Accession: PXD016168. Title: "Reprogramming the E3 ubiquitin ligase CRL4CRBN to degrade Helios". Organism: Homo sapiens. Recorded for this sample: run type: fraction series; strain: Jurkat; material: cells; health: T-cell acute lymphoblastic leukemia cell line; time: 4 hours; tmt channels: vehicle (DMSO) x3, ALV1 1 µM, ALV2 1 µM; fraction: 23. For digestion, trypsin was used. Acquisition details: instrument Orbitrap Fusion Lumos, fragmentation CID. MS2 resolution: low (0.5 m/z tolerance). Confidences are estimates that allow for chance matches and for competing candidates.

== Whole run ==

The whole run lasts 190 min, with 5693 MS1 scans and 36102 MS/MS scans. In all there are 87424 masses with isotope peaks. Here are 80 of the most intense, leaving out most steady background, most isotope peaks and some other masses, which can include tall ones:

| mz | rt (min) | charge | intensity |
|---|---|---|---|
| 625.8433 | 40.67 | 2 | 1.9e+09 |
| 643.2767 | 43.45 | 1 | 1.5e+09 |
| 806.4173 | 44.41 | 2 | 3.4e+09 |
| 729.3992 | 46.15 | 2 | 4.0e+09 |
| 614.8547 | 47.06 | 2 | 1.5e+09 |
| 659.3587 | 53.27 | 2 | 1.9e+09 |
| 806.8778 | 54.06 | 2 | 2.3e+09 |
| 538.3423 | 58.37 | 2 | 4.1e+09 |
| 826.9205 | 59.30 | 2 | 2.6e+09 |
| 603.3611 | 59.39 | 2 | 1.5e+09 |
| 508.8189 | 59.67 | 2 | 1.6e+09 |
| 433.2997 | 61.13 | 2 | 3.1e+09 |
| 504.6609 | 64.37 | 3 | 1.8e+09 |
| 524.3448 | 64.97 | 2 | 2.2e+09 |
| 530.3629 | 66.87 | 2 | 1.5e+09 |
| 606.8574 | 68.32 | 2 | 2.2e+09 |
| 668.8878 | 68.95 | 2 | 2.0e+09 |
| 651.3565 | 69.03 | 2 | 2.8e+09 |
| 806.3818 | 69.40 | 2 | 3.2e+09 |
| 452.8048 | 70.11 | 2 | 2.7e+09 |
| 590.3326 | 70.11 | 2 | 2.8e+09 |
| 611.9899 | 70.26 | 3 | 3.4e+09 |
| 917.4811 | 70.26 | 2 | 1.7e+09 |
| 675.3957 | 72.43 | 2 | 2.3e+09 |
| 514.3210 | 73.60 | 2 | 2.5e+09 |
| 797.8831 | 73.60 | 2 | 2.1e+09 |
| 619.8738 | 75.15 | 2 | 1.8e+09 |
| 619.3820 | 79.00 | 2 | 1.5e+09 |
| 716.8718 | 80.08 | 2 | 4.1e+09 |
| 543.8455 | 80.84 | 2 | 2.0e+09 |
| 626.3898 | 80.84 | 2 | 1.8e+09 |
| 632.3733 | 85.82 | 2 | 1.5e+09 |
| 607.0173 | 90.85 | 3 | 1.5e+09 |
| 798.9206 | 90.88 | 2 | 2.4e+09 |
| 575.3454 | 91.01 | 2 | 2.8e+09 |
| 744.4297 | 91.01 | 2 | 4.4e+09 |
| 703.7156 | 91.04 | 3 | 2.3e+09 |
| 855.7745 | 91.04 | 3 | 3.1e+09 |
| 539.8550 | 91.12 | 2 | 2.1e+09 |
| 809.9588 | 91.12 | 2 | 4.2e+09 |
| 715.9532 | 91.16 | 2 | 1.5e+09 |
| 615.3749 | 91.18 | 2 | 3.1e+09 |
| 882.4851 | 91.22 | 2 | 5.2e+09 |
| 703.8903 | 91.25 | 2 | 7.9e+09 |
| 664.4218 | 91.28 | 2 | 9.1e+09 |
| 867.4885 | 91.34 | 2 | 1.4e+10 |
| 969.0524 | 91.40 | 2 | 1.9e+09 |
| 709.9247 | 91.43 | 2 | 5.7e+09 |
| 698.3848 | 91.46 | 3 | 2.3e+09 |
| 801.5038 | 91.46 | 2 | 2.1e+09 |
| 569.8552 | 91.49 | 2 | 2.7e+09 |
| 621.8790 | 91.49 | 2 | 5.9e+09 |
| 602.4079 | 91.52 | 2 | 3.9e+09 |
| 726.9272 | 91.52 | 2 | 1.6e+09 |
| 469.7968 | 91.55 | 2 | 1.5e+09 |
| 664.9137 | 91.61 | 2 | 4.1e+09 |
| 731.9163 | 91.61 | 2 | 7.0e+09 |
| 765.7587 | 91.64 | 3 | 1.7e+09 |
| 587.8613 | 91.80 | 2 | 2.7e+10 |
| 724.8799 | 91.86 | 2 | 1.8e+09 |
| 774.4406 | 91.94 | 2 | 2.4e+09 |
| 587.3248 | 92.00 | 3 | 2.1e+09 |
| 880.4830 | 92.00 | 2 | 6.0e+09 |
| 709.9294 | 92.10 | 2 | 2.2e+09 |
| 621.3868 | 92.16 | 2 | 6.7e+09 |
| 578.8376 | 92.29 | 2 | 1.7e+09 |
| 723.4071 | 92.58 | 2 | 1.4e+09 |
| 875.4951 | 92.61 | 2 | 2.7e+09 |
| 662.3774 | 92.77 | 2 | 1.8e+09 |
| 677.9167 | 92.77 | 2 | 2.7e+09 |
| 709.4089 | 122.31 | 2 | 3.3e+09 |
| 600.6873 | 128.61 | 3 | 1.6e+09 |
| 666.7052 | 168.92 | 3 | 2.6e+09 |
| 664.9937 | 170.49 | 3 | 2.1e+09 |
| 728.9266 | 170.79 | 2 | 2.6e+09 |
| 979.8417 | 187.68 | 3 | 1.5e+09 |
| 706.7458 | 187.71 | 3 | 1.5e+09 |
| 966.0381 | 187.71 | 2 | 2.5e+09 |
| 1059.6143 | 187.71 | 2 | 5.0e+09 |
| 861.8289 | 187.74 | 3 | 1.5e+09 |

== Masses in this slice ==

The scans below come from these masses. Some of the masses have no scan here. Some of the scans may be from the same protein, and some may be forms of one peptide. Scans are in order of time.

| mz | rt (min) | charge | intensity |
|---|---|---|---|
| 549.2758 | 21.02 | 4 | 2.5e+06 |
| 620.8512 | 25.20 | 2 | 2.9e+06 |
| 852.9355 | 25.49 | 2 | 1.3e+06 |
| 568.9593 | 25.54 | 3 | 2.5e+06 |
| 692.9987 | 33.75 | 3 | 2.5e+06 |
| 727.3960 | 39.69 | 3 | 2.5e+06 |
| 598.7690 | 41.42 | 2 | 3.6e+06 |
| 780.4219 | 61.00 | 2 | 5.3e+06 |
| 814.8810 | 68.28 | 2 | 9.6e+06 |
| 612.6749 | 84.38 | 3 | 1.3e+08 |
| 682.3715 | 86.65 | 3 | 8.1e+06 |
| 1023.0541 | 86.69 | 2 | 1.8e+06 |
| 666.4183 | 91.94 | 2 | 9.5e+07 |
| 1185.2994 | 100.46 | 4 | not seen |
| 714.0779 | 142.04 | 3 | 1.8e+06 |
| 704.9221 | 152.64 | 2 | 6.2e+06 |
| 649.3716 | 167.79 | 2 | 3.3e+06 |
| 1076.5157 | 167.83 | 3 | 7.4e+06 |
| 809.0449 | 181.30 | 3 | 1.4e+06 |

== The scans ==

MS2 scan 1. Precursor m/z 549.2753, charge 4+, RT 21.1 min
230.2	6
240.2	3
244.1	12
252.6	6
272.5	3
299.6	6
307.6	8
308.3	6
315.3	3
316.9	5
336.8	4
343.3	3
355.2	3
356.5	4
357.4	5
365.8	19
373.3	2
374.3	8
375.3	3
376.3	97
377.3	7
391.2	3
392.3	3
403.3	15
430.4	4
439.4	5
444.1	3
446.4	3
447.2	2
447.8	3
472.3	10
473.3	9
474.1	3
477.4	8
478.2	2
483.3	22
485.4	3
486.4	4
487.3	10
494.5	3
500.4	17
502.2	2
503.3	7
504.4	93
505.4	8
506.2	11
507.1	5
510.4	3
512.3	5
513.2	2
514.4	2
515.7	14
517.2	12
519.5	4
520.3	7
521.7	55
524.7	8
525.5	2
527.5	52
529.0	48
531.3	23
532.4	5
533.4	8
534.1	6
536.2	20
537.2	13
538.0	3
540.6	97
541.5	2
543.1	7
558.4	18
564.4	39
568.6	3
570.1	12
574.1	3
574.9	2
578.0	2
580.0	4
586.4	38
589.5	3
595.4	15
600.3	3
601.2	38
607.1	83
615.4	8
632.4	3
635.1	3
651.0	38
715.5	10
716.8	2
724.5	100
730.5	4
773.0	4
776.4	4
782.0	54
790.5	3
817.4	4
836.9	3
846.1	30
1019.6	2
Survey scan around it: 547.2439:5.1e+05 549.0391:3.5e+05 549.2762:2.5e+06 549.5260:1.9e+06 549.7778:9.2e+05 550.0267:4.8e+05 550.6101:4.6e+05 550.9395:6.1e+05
Assigned peaks: y1 at 376.3, y2 at 504.4, y3 at 632.4, y7^2+ at 570.1, b6^2+ at 472.3, b7^2+ at 529.0, b8^2+ at 586.4, b9^2+ at 651.0, b10^2+ at 724.5, b11^2+ at 782.0, b12^2+ at 846.1, y2-NH3 at 487.3, y3-NH3 at 615.4, b10-H2O^2+ at 715.5, y1 isotope at 377.3, y2 isotope at 505.4
Top hit: (tmt)-QDAQDRLDEM(ox)DQQK(tmt)
Confidence in the match: almost certain
From: Epidermal growth factor receptor substrate 15-like 1 (EPS15L1, Q9UBC2)

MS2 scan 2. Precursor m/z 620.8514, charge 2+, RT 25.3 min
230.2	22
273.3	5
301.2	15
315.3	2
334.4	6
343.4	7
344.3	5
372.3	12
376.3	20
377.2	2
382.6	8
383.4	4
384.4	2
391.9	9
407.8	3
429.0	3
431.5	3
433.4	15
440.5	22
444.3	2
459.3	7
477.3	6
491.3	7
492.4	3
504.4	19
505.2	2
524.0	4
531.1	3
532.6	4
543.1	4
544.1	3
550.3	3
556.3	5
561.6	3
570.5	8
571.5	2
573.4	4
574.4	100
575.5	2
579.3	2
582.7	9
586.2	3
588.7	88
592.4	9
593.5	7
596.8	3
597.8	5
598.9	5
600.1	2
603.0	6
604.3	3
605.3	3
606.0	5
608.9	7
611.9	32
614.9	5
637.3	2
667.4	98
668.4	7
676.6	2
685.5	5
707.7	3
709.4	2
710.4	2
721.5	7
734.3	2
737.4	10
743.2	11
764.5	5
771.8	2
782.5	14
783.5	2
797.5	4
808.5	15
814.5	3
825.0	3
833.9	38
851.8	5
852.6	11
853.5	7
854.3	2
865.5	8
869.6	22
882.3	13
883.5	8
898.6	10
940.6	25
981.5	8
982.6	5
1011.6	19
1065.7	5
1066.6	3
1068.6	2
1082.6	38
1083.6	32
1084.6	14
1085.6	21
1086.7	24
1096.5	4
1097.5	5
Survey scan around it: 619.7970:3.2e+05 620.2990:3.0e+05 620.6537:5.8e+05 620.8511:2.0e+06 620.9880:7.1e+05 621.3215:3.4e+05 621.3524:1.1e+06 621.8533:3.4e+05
Assigned peaks: y1 at 376.3, y2 at 433.4, y3 at 504.4, y4 at 667.4, y5 at 782.5, y5^2+ at 391.9, y6 at 869.6, y7 at 940.6, b1 at 301.2, b2 at 372.3, b3 at 459.3, b4 at 574.4, b5 at 737.4, b6 at 808.5, b7 at 865.5, y5-H2O at 764.5, y6-NH3 at 852.6, b4-H2O at 556.3, a1 at 273.3, a5 at 709.4, parent-H2O^2+ at 611.9, y1 isotope at 377.2, b4 isotope at 575.5, y4 isotope at 668.4, y5 isotope at 783.5, y6-NH3 isotope at 853.5
Top hit: (tmt)-AASDYAGK(tmt)
Confidence in the match: almost certain
From: DNA polymerase delta catalytic subunit (POLD1, P28340)

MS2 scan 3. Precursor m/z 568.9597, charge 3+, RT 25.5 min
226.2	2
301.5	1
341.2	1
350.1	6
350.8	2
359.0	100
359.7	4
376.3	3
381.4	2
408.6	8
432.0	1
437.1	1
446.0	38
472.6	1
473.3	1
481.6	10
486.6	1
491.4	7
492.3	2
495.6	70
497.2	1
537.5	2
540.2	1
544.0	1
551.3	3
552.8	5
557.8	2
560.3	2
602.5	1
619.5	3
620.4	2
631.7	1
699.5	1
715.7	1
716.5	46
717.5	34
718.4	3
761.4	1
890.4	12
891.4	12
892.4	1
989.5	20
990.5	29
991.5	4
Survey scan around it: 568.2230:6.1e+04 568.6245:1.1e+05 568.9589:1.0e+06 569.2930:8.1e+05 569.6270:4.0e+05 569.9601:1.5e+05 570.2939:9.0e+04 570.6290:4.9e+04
Assigned peaks: y1 at 376.3, y2 at 491.4, y3 at 619.5, y4 at 716.5, y4^2+ at 359.0, y5^2+ at 408.6, b5 at 761.4, b6 at 890.4, b6^2+ at 446.0, b7 at 989.5, b7^2+ at 495.6, y2 isotope at 492.3
Top hit: (tmt)-GADC(cam)QEVPQDK(tmt)
Confidence in the match: almost certain
From: Transcriptional regulator ATRX (ATRX, P46100)

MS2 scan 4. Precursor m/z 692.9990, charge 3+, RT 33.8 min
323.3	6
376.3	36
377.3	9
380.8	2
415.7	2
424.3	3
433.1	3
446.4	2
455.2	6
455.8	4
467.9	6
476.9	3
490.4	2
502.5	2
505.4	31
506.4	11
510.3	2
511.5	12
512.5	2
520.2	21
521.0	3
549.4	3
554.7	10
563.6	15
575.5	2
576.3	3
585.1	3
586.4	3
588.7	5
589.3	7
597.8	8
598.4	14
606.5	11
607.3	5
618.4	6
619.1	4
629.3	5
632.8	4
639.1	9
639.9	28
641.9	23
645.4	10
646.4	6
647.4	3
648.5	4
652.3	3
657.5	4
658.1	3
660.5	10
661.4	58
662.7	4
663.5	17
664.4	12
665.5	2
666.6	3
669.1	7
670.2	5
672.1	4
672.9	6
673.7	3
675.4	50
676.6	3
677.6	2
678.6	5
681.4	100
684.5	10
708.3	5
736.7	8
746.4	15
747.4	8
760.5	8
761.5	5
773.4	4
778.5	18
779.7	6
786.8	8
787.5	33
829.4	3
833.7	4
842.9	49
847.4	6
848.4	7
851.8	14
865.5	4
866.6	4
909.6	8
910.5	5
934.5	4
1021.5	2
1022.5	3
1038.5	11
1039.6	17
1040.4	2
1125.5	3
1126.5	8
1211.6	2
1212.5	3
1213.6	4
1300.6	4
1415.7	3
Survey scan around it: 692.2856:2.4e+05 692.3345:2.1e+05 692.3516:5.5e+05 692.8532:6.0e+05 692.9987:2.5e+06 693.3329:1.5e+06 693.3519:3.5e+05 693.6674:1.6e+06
Assigned peaks: y1 at 376.3, y2 at 505.4, y3 at 606.5, y4 at 663.5, y5 at 778.5, y6 at 865.5, y7^2+ at 476.9, y8 at 1039.6, b2 at 490.4, b3 at 618.4, b4 at 746.4, b5 at 909.6, b6 at 1038.5, b7 at 1125.5, b7^2+ at 563.6, b8 at 1212.5, b12^2+ at 786.8, b13^2+ at 851.8, y4-H2O at 645.4, y5-H2O at 760.5, y8-H2O^2+ at 511.5, b8-H2O^2+ at 597.8, y8^2+ or b6^2+ at 520.2, y1 isotope at 377.3, y2 isotope at 506.4, y3 isotope at 607.3, b4 isotope at 747.4, y5 isotope at 779.7, b5 isotope at 910.5, y8 isotope at 1040.4
Top hit: (tmt)-MEQQYESSSDGTEK(tmt)
Confidence in the match: almost certain
From: Transcriptional regulator ATRX (ATRX, P46100)

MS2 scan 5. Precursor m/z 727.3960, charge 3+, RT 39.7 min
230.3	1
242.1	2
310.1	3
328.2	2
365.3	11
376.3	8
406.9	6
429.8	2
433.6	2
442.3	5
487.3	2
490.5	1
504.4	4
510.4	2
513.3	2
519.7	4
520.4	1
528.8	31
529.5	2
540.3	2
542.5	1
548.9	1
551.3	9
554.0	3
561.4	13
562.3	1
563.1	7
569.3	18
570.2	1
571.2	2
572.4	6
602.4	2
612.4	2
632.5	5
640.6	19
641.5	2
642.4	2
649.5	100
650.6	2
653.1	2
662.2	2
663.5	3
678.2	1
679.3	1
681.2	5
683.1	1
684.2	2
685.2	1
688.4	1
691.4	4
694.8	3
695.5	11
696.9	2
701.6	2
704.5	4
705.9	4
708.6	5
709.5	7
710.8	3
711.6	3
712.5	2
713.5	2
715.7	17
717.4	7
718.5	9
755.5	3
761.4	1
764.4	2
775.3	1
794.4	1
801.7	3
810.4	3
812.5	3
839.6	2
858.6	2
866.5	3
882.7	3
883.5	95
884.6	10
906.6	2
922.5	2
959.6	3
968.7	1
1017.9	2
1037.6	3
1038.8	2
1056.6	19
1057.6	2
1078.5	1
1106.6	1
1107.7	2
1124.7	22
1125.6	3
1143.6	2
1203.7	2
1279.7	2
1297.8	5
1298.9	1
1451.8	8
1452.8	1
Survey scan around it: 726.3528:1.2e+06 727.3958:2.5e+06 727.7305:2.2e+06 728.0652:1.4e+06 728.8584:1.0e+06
Assigned peaks: y1 at 376.3, y2 at 504.4, y3 at 561.4, y4 at 632.5, y5^2+ at 365.3, y6 at 858.6, y7 at 959.6, y8 at 1056.6, y8^2+ at 528.8, y9^2+ at 572.4, y11 at 1297.8, y11^2+ at 649.5, y13^2+ at 713.5, b5 at 755.5, b6 at 812.5, b7 at 883.5, b9 at 1037.6, b10 at 1124.7, b10^2+ at 563.1, b13 at 1451.8, y11-H2O^2+ at 640.6, y13-H2O^2+ at 704.5, b7-NH3 at 866.5, b9-H2O^2+ at 510.4, b10-H2O^2+ at 554.0, b11-H2O at 1203.7, b12-H2O^2+ at 653.1, b13-H2O^2+ at 717.4, b15-H2O^2+ at 801.7, y3 isotope at 562.3, b7 isotope at 884.6, y8 isotope at 1057.6, b10 isotope at 1125.6, y11 isotope at 1298.9, b13 isotope at 1452.8
Top hit: (tmt)-PSQVNGAPGSPTEPAGQK(tmt)
Confidence in the match: almost certain
From: Myb-binding protein 1A (MYBBP1A, Q9BQG0)

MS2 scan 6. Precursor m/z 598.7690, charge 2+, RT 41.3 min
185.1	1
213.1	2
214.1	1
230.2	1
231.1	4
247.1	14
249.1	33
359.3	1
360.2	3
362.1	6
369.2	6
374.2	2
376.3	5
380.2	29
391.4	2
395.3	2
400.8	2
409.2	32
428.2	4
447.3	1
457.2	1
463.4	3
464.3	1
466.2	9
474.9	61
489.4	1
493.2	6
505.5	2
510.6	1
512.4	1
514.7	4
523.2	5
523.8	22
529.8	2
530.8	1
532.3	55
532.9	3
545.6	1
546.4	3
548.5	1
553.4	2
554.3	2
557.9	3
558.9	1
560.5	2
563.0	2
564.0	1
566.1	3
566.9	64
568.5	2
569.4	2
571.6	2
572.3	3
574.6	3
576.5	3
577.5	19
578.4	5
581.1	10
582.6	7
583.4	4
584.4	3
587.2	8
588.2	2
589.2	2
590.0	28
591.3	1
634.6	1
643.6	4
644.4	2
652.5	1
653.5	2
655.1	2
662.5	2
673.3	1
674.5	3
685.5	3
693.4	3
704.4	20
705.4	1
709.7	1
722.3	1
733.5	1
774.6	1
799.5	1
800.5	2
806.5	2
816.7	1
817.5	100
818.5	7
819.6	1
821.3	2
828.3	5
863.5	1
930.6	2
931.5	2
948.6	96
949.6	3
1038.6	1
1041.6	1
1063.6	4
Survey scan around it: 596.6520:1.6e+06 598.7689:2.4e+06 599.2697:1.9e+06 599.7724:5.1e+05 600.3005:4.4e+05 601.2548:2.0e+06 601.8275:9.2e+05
Assigned peaks: y2 at 249.1, y3 at 380.2, y4 at 493.2, b5 at 704.4, b6 at 817.5, b7 at 948.6, b8 at 1063.6, y2-H2O at 231.1, y3-H2O at 362.1, b4-H2O at 572.3, b7-NH3 at 931.5, parent-H2O^2+ at 590.0, b5 isotope at 705.4, b6 isotope at 818.5, b7 isotope at 949.6
Top hit: (tmt)-GSTDNLMDD
Confidence in the match: almost certain
From: T-complex protein 1 subunit theta (CCT8, P50990)

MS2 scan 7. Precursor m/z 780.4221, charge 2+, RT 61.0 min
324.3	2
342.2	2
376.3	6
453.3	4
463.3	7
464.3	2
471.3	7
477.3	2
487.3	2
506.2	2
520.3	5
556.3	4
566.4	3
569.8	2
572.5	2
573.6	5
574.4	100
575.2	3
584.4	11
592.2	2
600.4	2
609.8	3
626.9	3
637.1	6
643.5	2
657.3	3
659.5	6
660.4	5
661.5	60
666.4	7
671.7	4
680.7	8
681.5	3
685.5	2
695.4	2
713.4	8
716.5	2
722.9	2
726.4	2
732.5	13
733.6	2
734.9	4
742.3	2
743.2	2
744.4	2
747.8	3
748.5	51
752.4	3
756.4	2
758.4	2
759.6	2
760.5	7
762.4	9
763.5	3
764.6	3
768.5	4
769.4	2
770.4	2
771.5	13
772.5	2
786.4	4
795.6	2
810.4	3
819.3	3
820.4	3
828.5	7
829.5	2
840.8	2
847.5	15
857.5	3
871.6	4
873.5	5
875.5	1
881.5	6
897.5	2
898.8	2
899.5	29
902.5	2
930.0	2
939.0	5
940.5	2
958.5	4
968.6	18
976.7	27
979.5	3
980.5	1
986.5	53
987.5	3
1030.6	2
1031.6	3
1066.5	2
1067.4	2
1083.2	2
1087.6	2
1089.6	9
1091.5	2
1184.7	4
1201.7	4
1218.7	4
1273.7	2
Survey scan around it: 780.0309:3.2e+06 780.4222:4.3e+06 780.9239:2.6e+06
Assigned peaks: y1 at 376.3, y2 at 477.3, y3 at 574.4, y4 at 661.5, y5 at 732.5, y6 at 847.5, y7 at 976.7, y8 at 1089.6, y9 at 1218.7, y10^2+ at 666.4, b4 at 471.3, b5 at 584.4, b6 at 713.4, b7 at 828.5, b8 at 899.5, b9 at 986.5, b11 at 1184.7, y9-NH3 at 1201.7, b4-H2O at 453.3, b5-H2O at 566.4, b6-H2O at 695.4, b7-H2O at 810.4, b8-H2O at 881.5, b9-H2O at 968.6, parent-H2O^2+ at 771.5, y3 isotope at 575.2, y5 isotope at 733.6, b9 isotope at 987.5
Top hit: EVIEIEDASPTK(tmt)
Confidence in the match: almost certain
From: Transcriptional regulator ATRX (ATRX, P46100)

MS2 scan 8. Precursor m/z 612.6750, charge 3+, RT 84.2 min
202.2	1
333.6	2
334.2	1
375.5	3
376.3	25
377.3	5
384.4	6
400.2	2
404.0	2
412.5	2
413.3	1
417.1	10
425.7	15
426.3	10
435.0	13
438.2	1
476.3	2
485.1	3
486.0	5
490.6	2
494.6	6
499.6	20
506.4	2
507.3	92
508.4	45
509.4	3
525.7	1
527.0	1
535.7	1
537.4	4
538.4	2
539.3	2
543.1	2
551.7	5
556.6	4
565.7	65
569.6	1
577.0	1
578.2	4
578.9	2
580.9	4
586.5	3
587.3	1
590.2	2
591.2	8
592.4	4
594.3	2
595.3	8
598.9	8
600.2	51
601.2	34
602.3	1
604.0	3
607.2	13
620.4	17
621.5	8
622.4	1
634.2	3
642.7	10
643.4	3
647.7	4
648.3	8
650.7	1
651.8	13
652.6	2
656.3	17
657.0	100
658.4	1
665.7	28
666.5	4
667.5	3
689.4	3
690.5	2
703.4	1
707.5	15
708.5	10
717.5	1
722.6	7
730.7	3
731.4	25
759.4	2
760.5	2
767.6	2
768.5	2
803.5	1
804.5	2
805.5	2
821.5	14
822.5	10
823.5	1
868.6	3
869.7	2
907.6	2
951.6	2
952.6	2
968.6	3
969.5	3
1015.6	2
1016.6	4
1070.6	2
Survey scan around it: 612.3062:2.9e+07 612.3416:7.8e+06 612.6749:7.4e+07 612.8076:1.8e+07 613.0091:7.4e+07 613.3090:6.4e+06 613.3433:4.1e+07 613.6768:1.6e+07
Assigned peaks: y1 at 376.3, y2 at 507.3, y3 at 620.4, y4 at 707.5, y5 at 821.5, y6 at 968.6, b3 at 537.4, b4 at 666.5, b5 at 767.6, b5^2+ at 384.4, b6 at 868.6, b6^2+ at 435.0, b7 at 1015.6, b8^2+ at 565.7, b10^2+ at 665.7, y4-H2O at 689.4, y5-NH3 at 804.5, b6-H2O^2+ at 425.7, b7-H2O^2+ at 499.6, b10-H2O^2+ at 656.3, b9-H2O^2+ or b9-NH3^2+ at 600.2, y1 isotope at 377.3, y3 isotope at 621.5, b6 isotope at 869.7
Top hit: (tmt)-GIHETTFNSIMK(tmt)
Confidence in the match: almost certain
From: Actin, cytoplasmic 1 (ACTB, P60709) (or a close relative)

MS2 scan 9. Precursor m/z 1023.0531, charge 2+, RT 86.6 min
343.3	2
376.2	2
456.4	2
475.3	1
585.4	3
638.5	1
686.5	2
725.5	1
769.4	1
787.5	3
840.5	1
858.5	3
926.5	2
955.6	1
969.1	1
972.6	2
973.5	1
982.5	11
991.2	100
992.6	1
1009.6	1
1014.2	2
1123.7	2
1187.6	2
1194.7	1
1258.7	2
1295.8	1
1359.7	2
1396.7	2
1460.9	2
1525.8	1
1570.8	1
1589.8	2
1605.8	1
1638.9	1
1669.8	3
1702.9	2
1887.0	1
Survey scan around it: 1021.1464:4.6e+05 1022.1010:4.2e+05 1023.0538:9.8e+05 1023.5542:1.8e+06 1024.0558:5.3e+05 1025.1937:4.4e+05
Assigned peaks: y1 at 376.2, y3 at 638.5, y4 at 725.5, y6 at 926.5, y8 at 1187.6, y11 at 1460.9, b1 at 343.3, b2 at 456.4, b3 at 585.4, b4 at 686.5, b5 at 787.5, b6 at 858.5, b7 at 972.6, b12 at 1570.8, b13 at 1669.8, b7 isotope at 973.5
Top hit: (tmt)-LIETTANM(ox)NSSYVK(tmt)
Confidence in the match: almost certain
From: Transcriptional regulator ATRX (ATRX, P46100)

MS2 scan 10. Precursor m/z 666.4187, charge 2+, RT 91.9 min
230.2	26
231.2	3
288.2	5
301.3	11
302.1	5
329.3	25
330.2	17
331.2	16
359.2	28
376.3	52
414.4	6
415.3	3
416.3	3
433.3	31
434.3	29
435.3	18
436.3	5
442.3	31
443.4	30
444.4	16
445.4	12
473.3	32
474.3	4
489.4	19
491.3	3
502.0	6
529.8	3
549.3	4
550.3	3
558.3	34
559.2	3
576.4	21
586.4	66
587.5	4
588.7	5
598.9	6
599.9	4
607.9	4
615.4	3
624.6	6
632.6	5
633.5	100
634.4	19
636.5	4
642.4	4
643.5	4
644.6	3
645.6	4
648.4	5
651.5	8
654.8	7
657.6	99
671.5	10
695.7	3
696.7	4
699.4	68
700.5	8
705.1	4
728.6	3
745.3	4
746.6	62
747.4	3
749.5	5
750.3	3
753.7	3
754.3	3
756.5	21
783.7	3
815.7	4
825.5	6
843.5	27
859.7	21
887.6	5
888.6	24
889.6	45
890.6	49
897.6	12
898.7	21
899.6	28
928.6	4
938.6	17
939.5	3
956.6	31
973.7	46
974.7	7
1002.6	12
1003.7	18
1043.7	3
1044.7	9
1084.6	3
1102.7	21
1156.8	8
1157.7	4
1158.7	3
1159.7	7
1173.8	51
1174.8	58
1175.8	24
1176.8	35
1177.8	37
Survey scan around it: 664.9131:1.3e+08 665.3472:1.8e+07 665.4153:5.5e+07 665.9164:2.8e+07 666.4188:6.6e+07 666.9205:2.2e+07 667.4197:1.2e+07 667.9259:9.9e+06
Assigned peaks: y1 at 376.3, y2 at 489.4, y3 at 576.4, y4 at 633.5, y5 at 746.6, y6 at 859.7, y7 at 973.7, b1 at 359.2, b2 at 473.3, b3 at 586.4, b4 at 699.4, b5 at 756.5, b6 at 843.5, b7 at 956.6, y4-H2O at 615.4, b6-H2O at 825.5, b7-H2O at 938.6, a3 at 558.3, a4 at 671.5, a7 at 928.6, parent-H2O^2+ at 657.6, b2 isotope at 474.3, b3 isotope at 587.5, y4 isotope at 634.4, b4 isotope at 700.5, y5 isotope at 747.4, y7 isotope at 974.7
Top hit: (tmt)-ENLLGSIK(tmt)
Confidence in the match: almost certain
From: Transcriptional regulator ATRX (ATRX, P46100)

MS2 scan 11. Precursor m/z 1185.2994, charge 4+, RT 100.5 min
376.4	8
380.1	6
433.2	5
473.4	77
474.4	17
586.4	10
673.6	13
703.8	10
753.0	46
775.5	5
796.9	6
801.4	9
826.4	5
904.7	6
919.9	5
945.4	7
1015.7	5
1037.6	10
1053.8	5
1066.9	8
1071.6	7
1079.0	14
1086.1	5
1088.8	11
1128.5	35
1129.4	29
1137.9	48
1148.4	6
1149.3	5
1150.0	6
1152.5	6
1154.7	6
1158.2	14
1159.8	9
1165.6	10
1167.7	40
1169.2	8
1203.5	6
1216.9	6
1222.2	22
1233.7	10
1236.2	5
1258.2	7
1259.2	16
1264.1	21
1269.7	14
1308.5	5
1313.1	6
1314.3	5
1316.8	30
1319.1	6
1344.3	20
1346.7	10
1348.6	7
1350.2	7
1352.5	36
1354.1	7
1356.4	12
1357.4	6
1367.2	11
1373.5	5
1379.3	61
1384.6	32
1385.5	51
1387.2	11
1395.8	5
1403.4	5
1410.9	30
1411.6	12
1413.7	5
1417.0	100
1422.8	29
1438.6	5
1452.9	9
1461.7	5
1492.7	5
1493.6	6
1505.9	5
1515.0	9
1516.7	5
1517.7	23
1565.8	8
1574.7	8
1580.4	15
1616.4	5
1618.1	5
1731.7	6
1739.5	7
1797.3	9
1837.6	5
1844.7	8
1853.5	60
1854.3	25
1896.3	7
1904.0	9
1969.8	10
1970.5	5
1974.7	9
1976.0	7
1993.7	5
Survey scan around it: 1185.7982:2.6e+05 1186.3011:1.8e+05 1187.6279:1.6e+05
Assigned peaks: y1 at 376.4, y2 at 473.4, y3 at 586.4, y4 at 673.6, y5 at 801.4, y32^3+ at 1373.5, b13^2+ at 1037.6, b15^2+ at 1137.9, b17^2+ at 1259.2, b18^2+ at 1316.8, b19^2+ at 1352.5, b20^2+ at 1395.8, b21^2+ at 1452.9, b26^2+ at 1739.5, b28^2+ at 1853.5, b29^2+ at 1904.0, b30^2+ at 1969.8, y7-H2O at 1015.7, b8-H3PO4^2+ at 703.8, b11-H3PO4 at 1731.7, b15-H3PO4^2+ at 1088.8, b20-H3PO4^2+ at 1346.7, b8^2+ or y11^2+ at 753.0, b28-H2O^2+ or b28-NH3^2+ at 1844.7, y2 isotope at 474.4
Top hit: (tmt)-YVES(ph)DDEK(tmt)PLDDETVNEDASNENSENDITMQSLPK(tmt)
Confidence in the match: more likely than not
Other possibilities: (tmt)-YVESDDEK(tmt)PLDDET(ph)VNEDASNENSENDITMQSLPK(tmt), less likely
The site of the modification is ambiguous.
From: Transcriptional regulator ATRX (ATRX, P46100), if the peptide is right

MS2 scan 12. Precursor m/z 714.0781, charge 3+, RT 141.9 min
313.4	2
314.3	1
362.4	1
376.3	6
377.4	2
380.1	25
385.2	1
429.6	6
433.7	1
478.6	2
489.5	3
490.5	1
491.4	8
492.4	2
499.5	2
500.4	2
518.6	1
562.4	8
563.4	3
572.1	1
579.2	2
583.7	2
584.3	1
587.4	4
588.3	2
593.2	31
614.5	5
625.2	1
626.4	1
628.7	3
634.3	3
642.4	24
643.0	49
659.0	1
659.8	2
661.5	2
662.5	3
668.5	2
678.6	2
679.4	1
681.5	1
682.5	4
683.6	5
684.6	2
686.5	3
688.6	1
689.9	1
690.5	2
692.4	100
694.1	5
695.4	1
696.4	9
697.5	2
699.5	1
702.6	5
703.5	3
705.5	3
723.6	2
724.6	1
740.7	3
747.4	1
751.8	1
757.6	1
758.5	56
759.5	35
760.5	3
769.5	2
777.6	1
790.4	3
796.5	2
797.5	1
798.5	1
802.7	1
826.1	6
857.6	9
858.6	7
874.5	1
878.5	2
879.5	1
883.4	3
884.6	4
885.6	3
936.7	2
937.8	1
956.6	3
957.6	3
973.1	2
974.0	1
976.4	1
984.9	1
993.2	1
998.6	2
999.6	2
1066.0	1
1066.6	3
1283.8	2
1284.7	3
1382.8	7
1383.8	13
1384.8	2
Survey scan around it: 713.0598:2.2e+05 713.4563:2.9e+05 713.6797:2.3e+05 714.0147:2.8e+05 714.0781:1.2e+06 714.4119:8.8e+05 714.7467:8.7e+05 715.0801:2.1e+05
Assigned peaks: y1 at 376.3, y2 at 491.4, y3 at 562.4, y4 at 661.5, y5 at 758.5, y5^2+ at 380.1, y6 at 857.6, y7 at 956.6, b3 at 587.4, b6 at 884.6, b7 at 998.6, b8^2+ at 593.2, b9 at 1283.8, b9^2+ at 642.4, b10 at 1382.8, b10^2+ at 692.4, y1 isotope at 377.4, y2 isotope at 492.4, y3 isotope at 563.4, b3 isotope at 588.3, y5 isotope at 759.5, b6 isotope at 885.6, b7 isotope at 999.6
Top hit: (tmt)-QTQPTVNWVVPVADK(tmt)
Confidence in the match: almost certain
From: Epidermal growth factor receptor substrate 15-like 1 (EPS15L1, Q9UBC2)

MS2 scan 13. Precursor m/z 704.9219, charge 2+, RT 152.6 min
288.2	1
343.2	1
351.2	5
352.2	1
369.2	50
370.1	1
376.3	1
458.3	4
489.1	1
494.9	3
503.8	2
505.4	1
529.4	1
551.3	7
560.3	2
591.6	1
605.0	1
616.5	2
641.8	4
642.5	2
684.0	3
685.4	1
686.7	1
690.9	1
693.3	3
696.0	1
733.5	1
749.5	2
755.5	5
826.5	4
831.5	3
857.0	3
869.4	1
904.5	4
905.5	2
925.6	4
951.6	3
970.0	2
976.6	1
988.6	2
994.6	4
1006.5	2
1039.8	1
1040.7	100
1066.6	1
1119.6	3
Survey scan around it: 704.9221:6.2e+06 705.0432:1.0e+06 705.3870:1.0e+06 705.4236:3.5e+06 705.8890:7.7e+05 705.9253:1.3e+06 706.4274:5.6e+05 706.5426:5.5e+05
Assigned peaks: y3 at 369.2, y9 at 951.6, b2 at 458.3, b4 at 642.5, b5 at 755.5, b6 at 826.5, b7 at 925.6, b8 at 1040.7, y3-H2O at 351.2, y7-H2O at 749.5, b9-H2O at 1119.6, y3 isotope at 370.1
Top hit: (tmt)-IDALLAVDPPR
Confidence in the match: almost certain
From: Motor neuron and pancreas homeobox protein 1 (MNX1, P50219)

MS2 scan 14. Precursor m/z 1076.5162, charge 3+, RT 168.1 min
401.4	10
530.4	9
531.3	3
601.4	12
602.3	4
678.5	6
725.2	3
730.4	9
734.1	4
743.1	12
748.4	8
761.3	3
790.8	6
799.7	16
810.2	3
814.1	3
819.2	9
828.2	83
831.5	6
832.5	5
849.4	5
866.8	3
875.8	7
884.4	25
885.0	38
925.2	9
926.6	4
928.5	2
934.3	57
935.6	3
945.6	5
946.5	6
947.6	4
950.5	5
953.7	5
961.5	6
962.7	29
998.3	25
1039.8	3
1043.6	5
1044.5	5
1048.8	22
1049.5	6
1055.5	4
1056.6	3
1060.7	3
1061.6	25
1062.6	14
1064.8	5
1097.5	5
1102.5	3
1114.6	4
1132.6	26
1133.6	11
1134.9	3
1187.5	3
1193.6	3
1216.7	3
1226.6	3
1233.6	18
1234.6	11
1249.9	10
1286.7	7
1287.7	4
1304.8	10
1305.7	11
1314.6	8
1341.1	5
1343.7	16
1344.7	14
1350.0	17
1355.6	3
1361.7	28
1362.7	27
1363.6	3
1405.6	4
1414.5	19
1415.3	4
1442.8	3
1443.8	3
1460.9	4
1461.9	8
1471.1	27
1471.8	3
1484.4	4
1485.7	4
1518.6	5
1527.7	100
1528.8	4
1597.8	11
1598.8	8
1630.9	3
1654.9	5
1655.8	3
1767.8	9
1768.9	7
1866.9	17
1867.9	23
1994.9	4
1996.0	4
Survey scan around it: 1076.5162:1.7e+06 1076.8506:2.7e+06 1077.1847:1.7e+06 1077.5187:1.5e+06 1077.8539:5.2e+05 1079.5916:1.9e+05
Assigned peaks: y3 at 401.4, y4 at 530.4, y5 at 601.4, y6 at 730.4, y7 at 831.5, y8 at 946.5, y9 at 1061.6, y10 at 1132.6, y11 at 1233.6, y12 at 1304.8, y13 at 1361.7, y14 at 1460.9, y16 at 1630.9, b5 at 748.4, b6 at 849.4, b7 at 950.5, b8 at 1097.5, b9 at 1226.6, b10 at 1355.6, b11^2+ at 743.1, b12 at 1597.8, b13 at 1654.9, b13^2+ at 828.2, b14 at 1767.8, b14^2+ at 884.4, b15 at 1866.9, b15^2+ at 934.3, b16^2+ at 962.7, b17 at 1994.9, b17^2+ at 998.3, b18^2+ at 1048.8, b22^2+ at 1249.9, b24^2+ at 1350.0, b25^2+ at 1414.5, b26^2+ at 1471.1, b27^2+ at 1527.7, y9-H2O at 1043.6, y10-H2O at 1114.6, y11-NH3 at 1216.7, y12-H2O at 1286.7, y13-H2O at 1343.7, b15-H2O^2+ at 925.2, b26-H2O^2+ at 1461.9, y8 isotope at 947.6, y9 isotope at 1062.6, y10 isotope at 1133.6, y11 isotope at 1234.6, y13 isotope at 1362.7, b12 isotope at 1598.8, b13 isotope at 1655.8, b14 isotope at 1768.9, b15 isotope at 1867.9, b17 isotope at 1996.0
Top hit: (tmt)-NTSSETTM(ox)EEELGLVGATADDTEAELIR
Confidence in the match: almost certain
From: Condensin complex subunit 1 (NCAPD2, Q15021)

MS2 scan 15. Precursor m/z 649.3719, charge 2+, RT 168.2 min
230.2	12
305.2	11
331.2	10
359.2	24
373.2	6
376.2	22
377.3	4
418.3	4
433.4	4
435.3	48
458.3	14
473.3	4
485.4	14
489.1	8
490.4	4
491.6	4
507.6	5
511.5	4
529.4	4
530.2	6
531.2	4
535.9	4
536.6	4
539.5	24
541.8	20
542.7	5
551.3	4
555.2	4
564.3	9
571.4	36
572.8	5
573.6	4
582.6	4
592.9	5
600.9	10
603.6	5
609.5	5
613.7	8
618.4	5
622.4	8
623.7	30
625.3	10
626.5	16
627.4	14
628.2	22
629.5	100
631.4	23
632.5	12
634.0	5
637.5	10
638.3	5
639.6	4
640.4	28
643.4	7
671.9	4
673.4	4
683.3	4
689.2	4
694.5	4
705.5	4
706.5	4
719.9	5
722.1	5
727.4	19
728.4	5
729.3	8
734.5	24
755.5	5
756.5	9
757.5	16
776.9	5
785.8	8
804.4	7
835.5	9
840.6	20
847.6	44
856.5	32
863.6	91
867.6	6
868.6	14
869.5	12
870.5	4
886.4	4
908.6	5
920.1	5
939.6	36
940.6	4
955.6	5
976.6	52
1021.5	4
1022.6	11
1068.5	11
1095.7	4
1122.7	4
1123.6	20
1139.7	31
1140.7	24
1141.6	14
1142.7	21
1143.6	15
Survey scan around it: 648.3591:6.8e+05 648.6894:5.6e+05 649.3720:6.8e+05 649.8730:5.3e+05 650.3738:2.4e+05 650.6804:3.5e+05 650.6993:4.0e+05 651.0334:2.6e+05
Assigned peaks: y3 at 435.3, y4 at 564.3, y5 at 727.4, y6 at 840.6, y7 at 939.6, b1 at 359.2, b2 at 458.3, b3 at 571.4, b4 at 734.5, b5 at 863.6, b6 at 976.6, b7 at 1123.6, y2-NH3 at 305.2, y3-NH3 at 418.3, a1 at 331.2, a4 at 706.5, a5 at 835.5, a7 at 1095.7, parent-H2O^2+ at 640.4, y5 isotope at 728.4, y7 isotope at 940.6
Top hit: (tmt)-EVLYEIFR
Confidence in the match: almost certain
From: MAP3K12-binding inhibitory protein 1 (MBIP, Q9NS73)

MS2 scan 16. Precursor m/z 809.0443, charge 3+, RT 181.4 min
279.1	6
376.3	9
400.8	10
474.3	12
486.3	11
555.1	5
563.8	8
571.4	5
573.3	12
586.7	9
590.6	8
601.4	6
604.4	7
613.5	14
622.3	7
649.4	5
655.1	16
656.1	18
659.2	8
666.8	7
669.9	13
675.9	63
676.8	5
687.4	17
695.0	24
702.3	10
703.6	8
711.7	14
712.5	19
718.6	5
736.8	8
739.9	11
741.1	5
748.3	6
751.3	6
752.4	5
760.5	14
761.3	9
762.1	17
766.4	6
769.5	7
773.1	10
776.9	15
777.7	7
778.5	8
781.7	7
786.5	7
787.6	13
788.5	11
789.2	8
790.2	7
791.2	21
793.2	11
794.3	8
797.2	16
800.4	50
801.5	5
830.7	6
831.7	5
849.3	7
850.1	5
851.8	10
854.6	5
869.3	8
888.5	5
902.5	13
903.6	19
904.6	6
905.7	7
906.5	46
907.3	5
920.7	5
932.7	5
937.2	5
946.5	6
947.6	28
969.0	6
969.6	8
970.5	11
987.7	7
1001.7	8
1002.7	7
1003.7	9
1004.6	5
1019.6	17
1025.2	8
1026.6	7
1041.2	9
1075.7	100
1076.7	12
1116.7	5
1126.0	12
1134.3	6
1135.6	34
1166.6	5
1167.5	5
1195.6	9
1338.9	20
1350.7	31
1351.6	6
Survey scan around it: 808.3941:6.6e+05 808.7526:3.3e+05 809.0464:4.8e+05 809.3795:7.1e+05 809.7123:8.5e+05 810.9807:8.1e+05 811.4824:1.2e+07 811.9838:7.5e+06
Assigned peaks: y4 at 486.3, y5 at 573.3, y6 at 702.3, y8 at 906.5, y9 at 1019.6, y10 at 1166.6, y12 at 1350.7, y12^2+ at 675.9, y13^2+ at 739.9, y16^2+ at 905.7, b4 at 687.4, b5 at 800.4, b6 at 947.6, b7 at 1075.7, b11^2+ at 760.5, b12^2+ at 789.2, b18^2+ at 1135.6, y8-H2O at 888.5, b10-H2O^2+ at 695.0, b5 isotope at 801.5, y8 isotope at 907.3, b7 isotope at 1076.7, y12 isotope at 1351.6
Top hit: (tmt)-C(cam)PEALFQPSFLGM(ox)ESC(cam)GIH
Confidence in the match: almost certain
From: Actin, cytoplasmic 1 (ACTB, P60709) (or a close relative)

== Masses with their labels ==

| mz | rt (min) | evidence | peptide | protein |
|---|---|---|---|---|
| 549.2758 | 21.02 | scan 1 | (tmt)-QDAQDRLDEM(ox)DQQK(tmt) | EPS15L1 |
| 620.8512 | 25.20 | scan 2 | (tmt)-AASDYAGK(tmt) | POLD1 |
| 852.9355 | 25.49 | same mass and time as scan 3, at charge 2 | (tmt)-GADC(cam)QEVPQDK(tmt) | ATRX |
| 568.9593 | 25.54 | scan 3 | (tmt)-GADC(cam)QEVPQDK(tmt) | ATRX |
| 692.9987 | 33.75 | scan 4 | (tmt)-MEQQYESSSDGTEK(tmt) | ATRX |
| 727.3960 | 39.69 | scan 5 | (tmt)-PSQVNGAPGSPTEPAGQK(tmt) | MYBBP1A |
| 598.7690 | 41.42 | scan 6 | (tmt)-GSTDNLMDD | CCT8 |
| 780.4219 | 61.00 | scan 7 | EVIEIEDASPTK(tmt) | ATRX |
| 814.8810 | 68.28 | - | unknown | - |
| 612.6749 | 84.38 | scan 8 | (tmt)-GIHETTFNSIMK(tmt) | ACTB (or a close relative) |
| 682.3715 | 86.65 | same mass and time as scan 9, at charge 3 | (tmt)-LIETTANM(ox)NSSYVK(tmt) | ATRX |
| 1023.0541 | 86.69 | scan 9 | (tmt)-LIETTANM(ox)NSSYVK(tmt) | ATRX |
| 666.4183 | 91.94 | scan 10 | (tmt)-ENLLGSIK(tmt) | ATRX |
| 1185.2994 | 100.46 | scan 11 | (tmt)-YVES(ph)DDEK(tmt)PLDDETVNEDASNENSENDITMQSLPK(tmt) (uncertain) | ATRX, if the peptide is right |
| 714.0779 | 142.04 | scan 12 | (tmt)-QTQPTVNWVVPVADK(tmt) | EPS15L1 |
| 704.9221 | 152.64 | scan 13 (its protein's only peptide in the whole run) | (tmt)-IDALLAVDPPR | MNX1 (rests on one peptide) |
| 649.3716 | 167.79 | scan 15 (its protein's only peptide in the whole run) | (tmt)-EVLYEIFR | MBIP (rests on one peptide) |
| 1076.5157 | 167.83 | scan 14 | (tmt)-NTSSETTM(ox)EEELGLVGATADDTEAELIR | NCAPD2 |
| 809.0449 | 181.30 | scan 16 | (tmt)-C(cam)PEALFQPSFLGM(ox)ESC(cam)GIH | ACTB (or a close relative) |

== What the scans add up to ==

- Scans 1 and 12: 2 peptides of Epidermal growth factor receptor substrate 15-like 1 (EPS15L1, Q9UBC2). These scans cover residues 262-276 and 443-456 of its 864 residues.
- Scans 3, 4, 7, 9 and 10: 5 peptides of Transcriptional regulator ATRX (ATRX, P46100). These scans cover residues 359-372, 602-612, 1005-1018, 1519-1530 and 1767-1774 of its 2492 residues. Scan 11 may belong here too.
- Scans 8 and 16: 2 peptides of Actin, cytoplasmic 1 (ACTB, P60709). These scans cover residues 257-284 of its 375 residues. Each could also come from a close relative.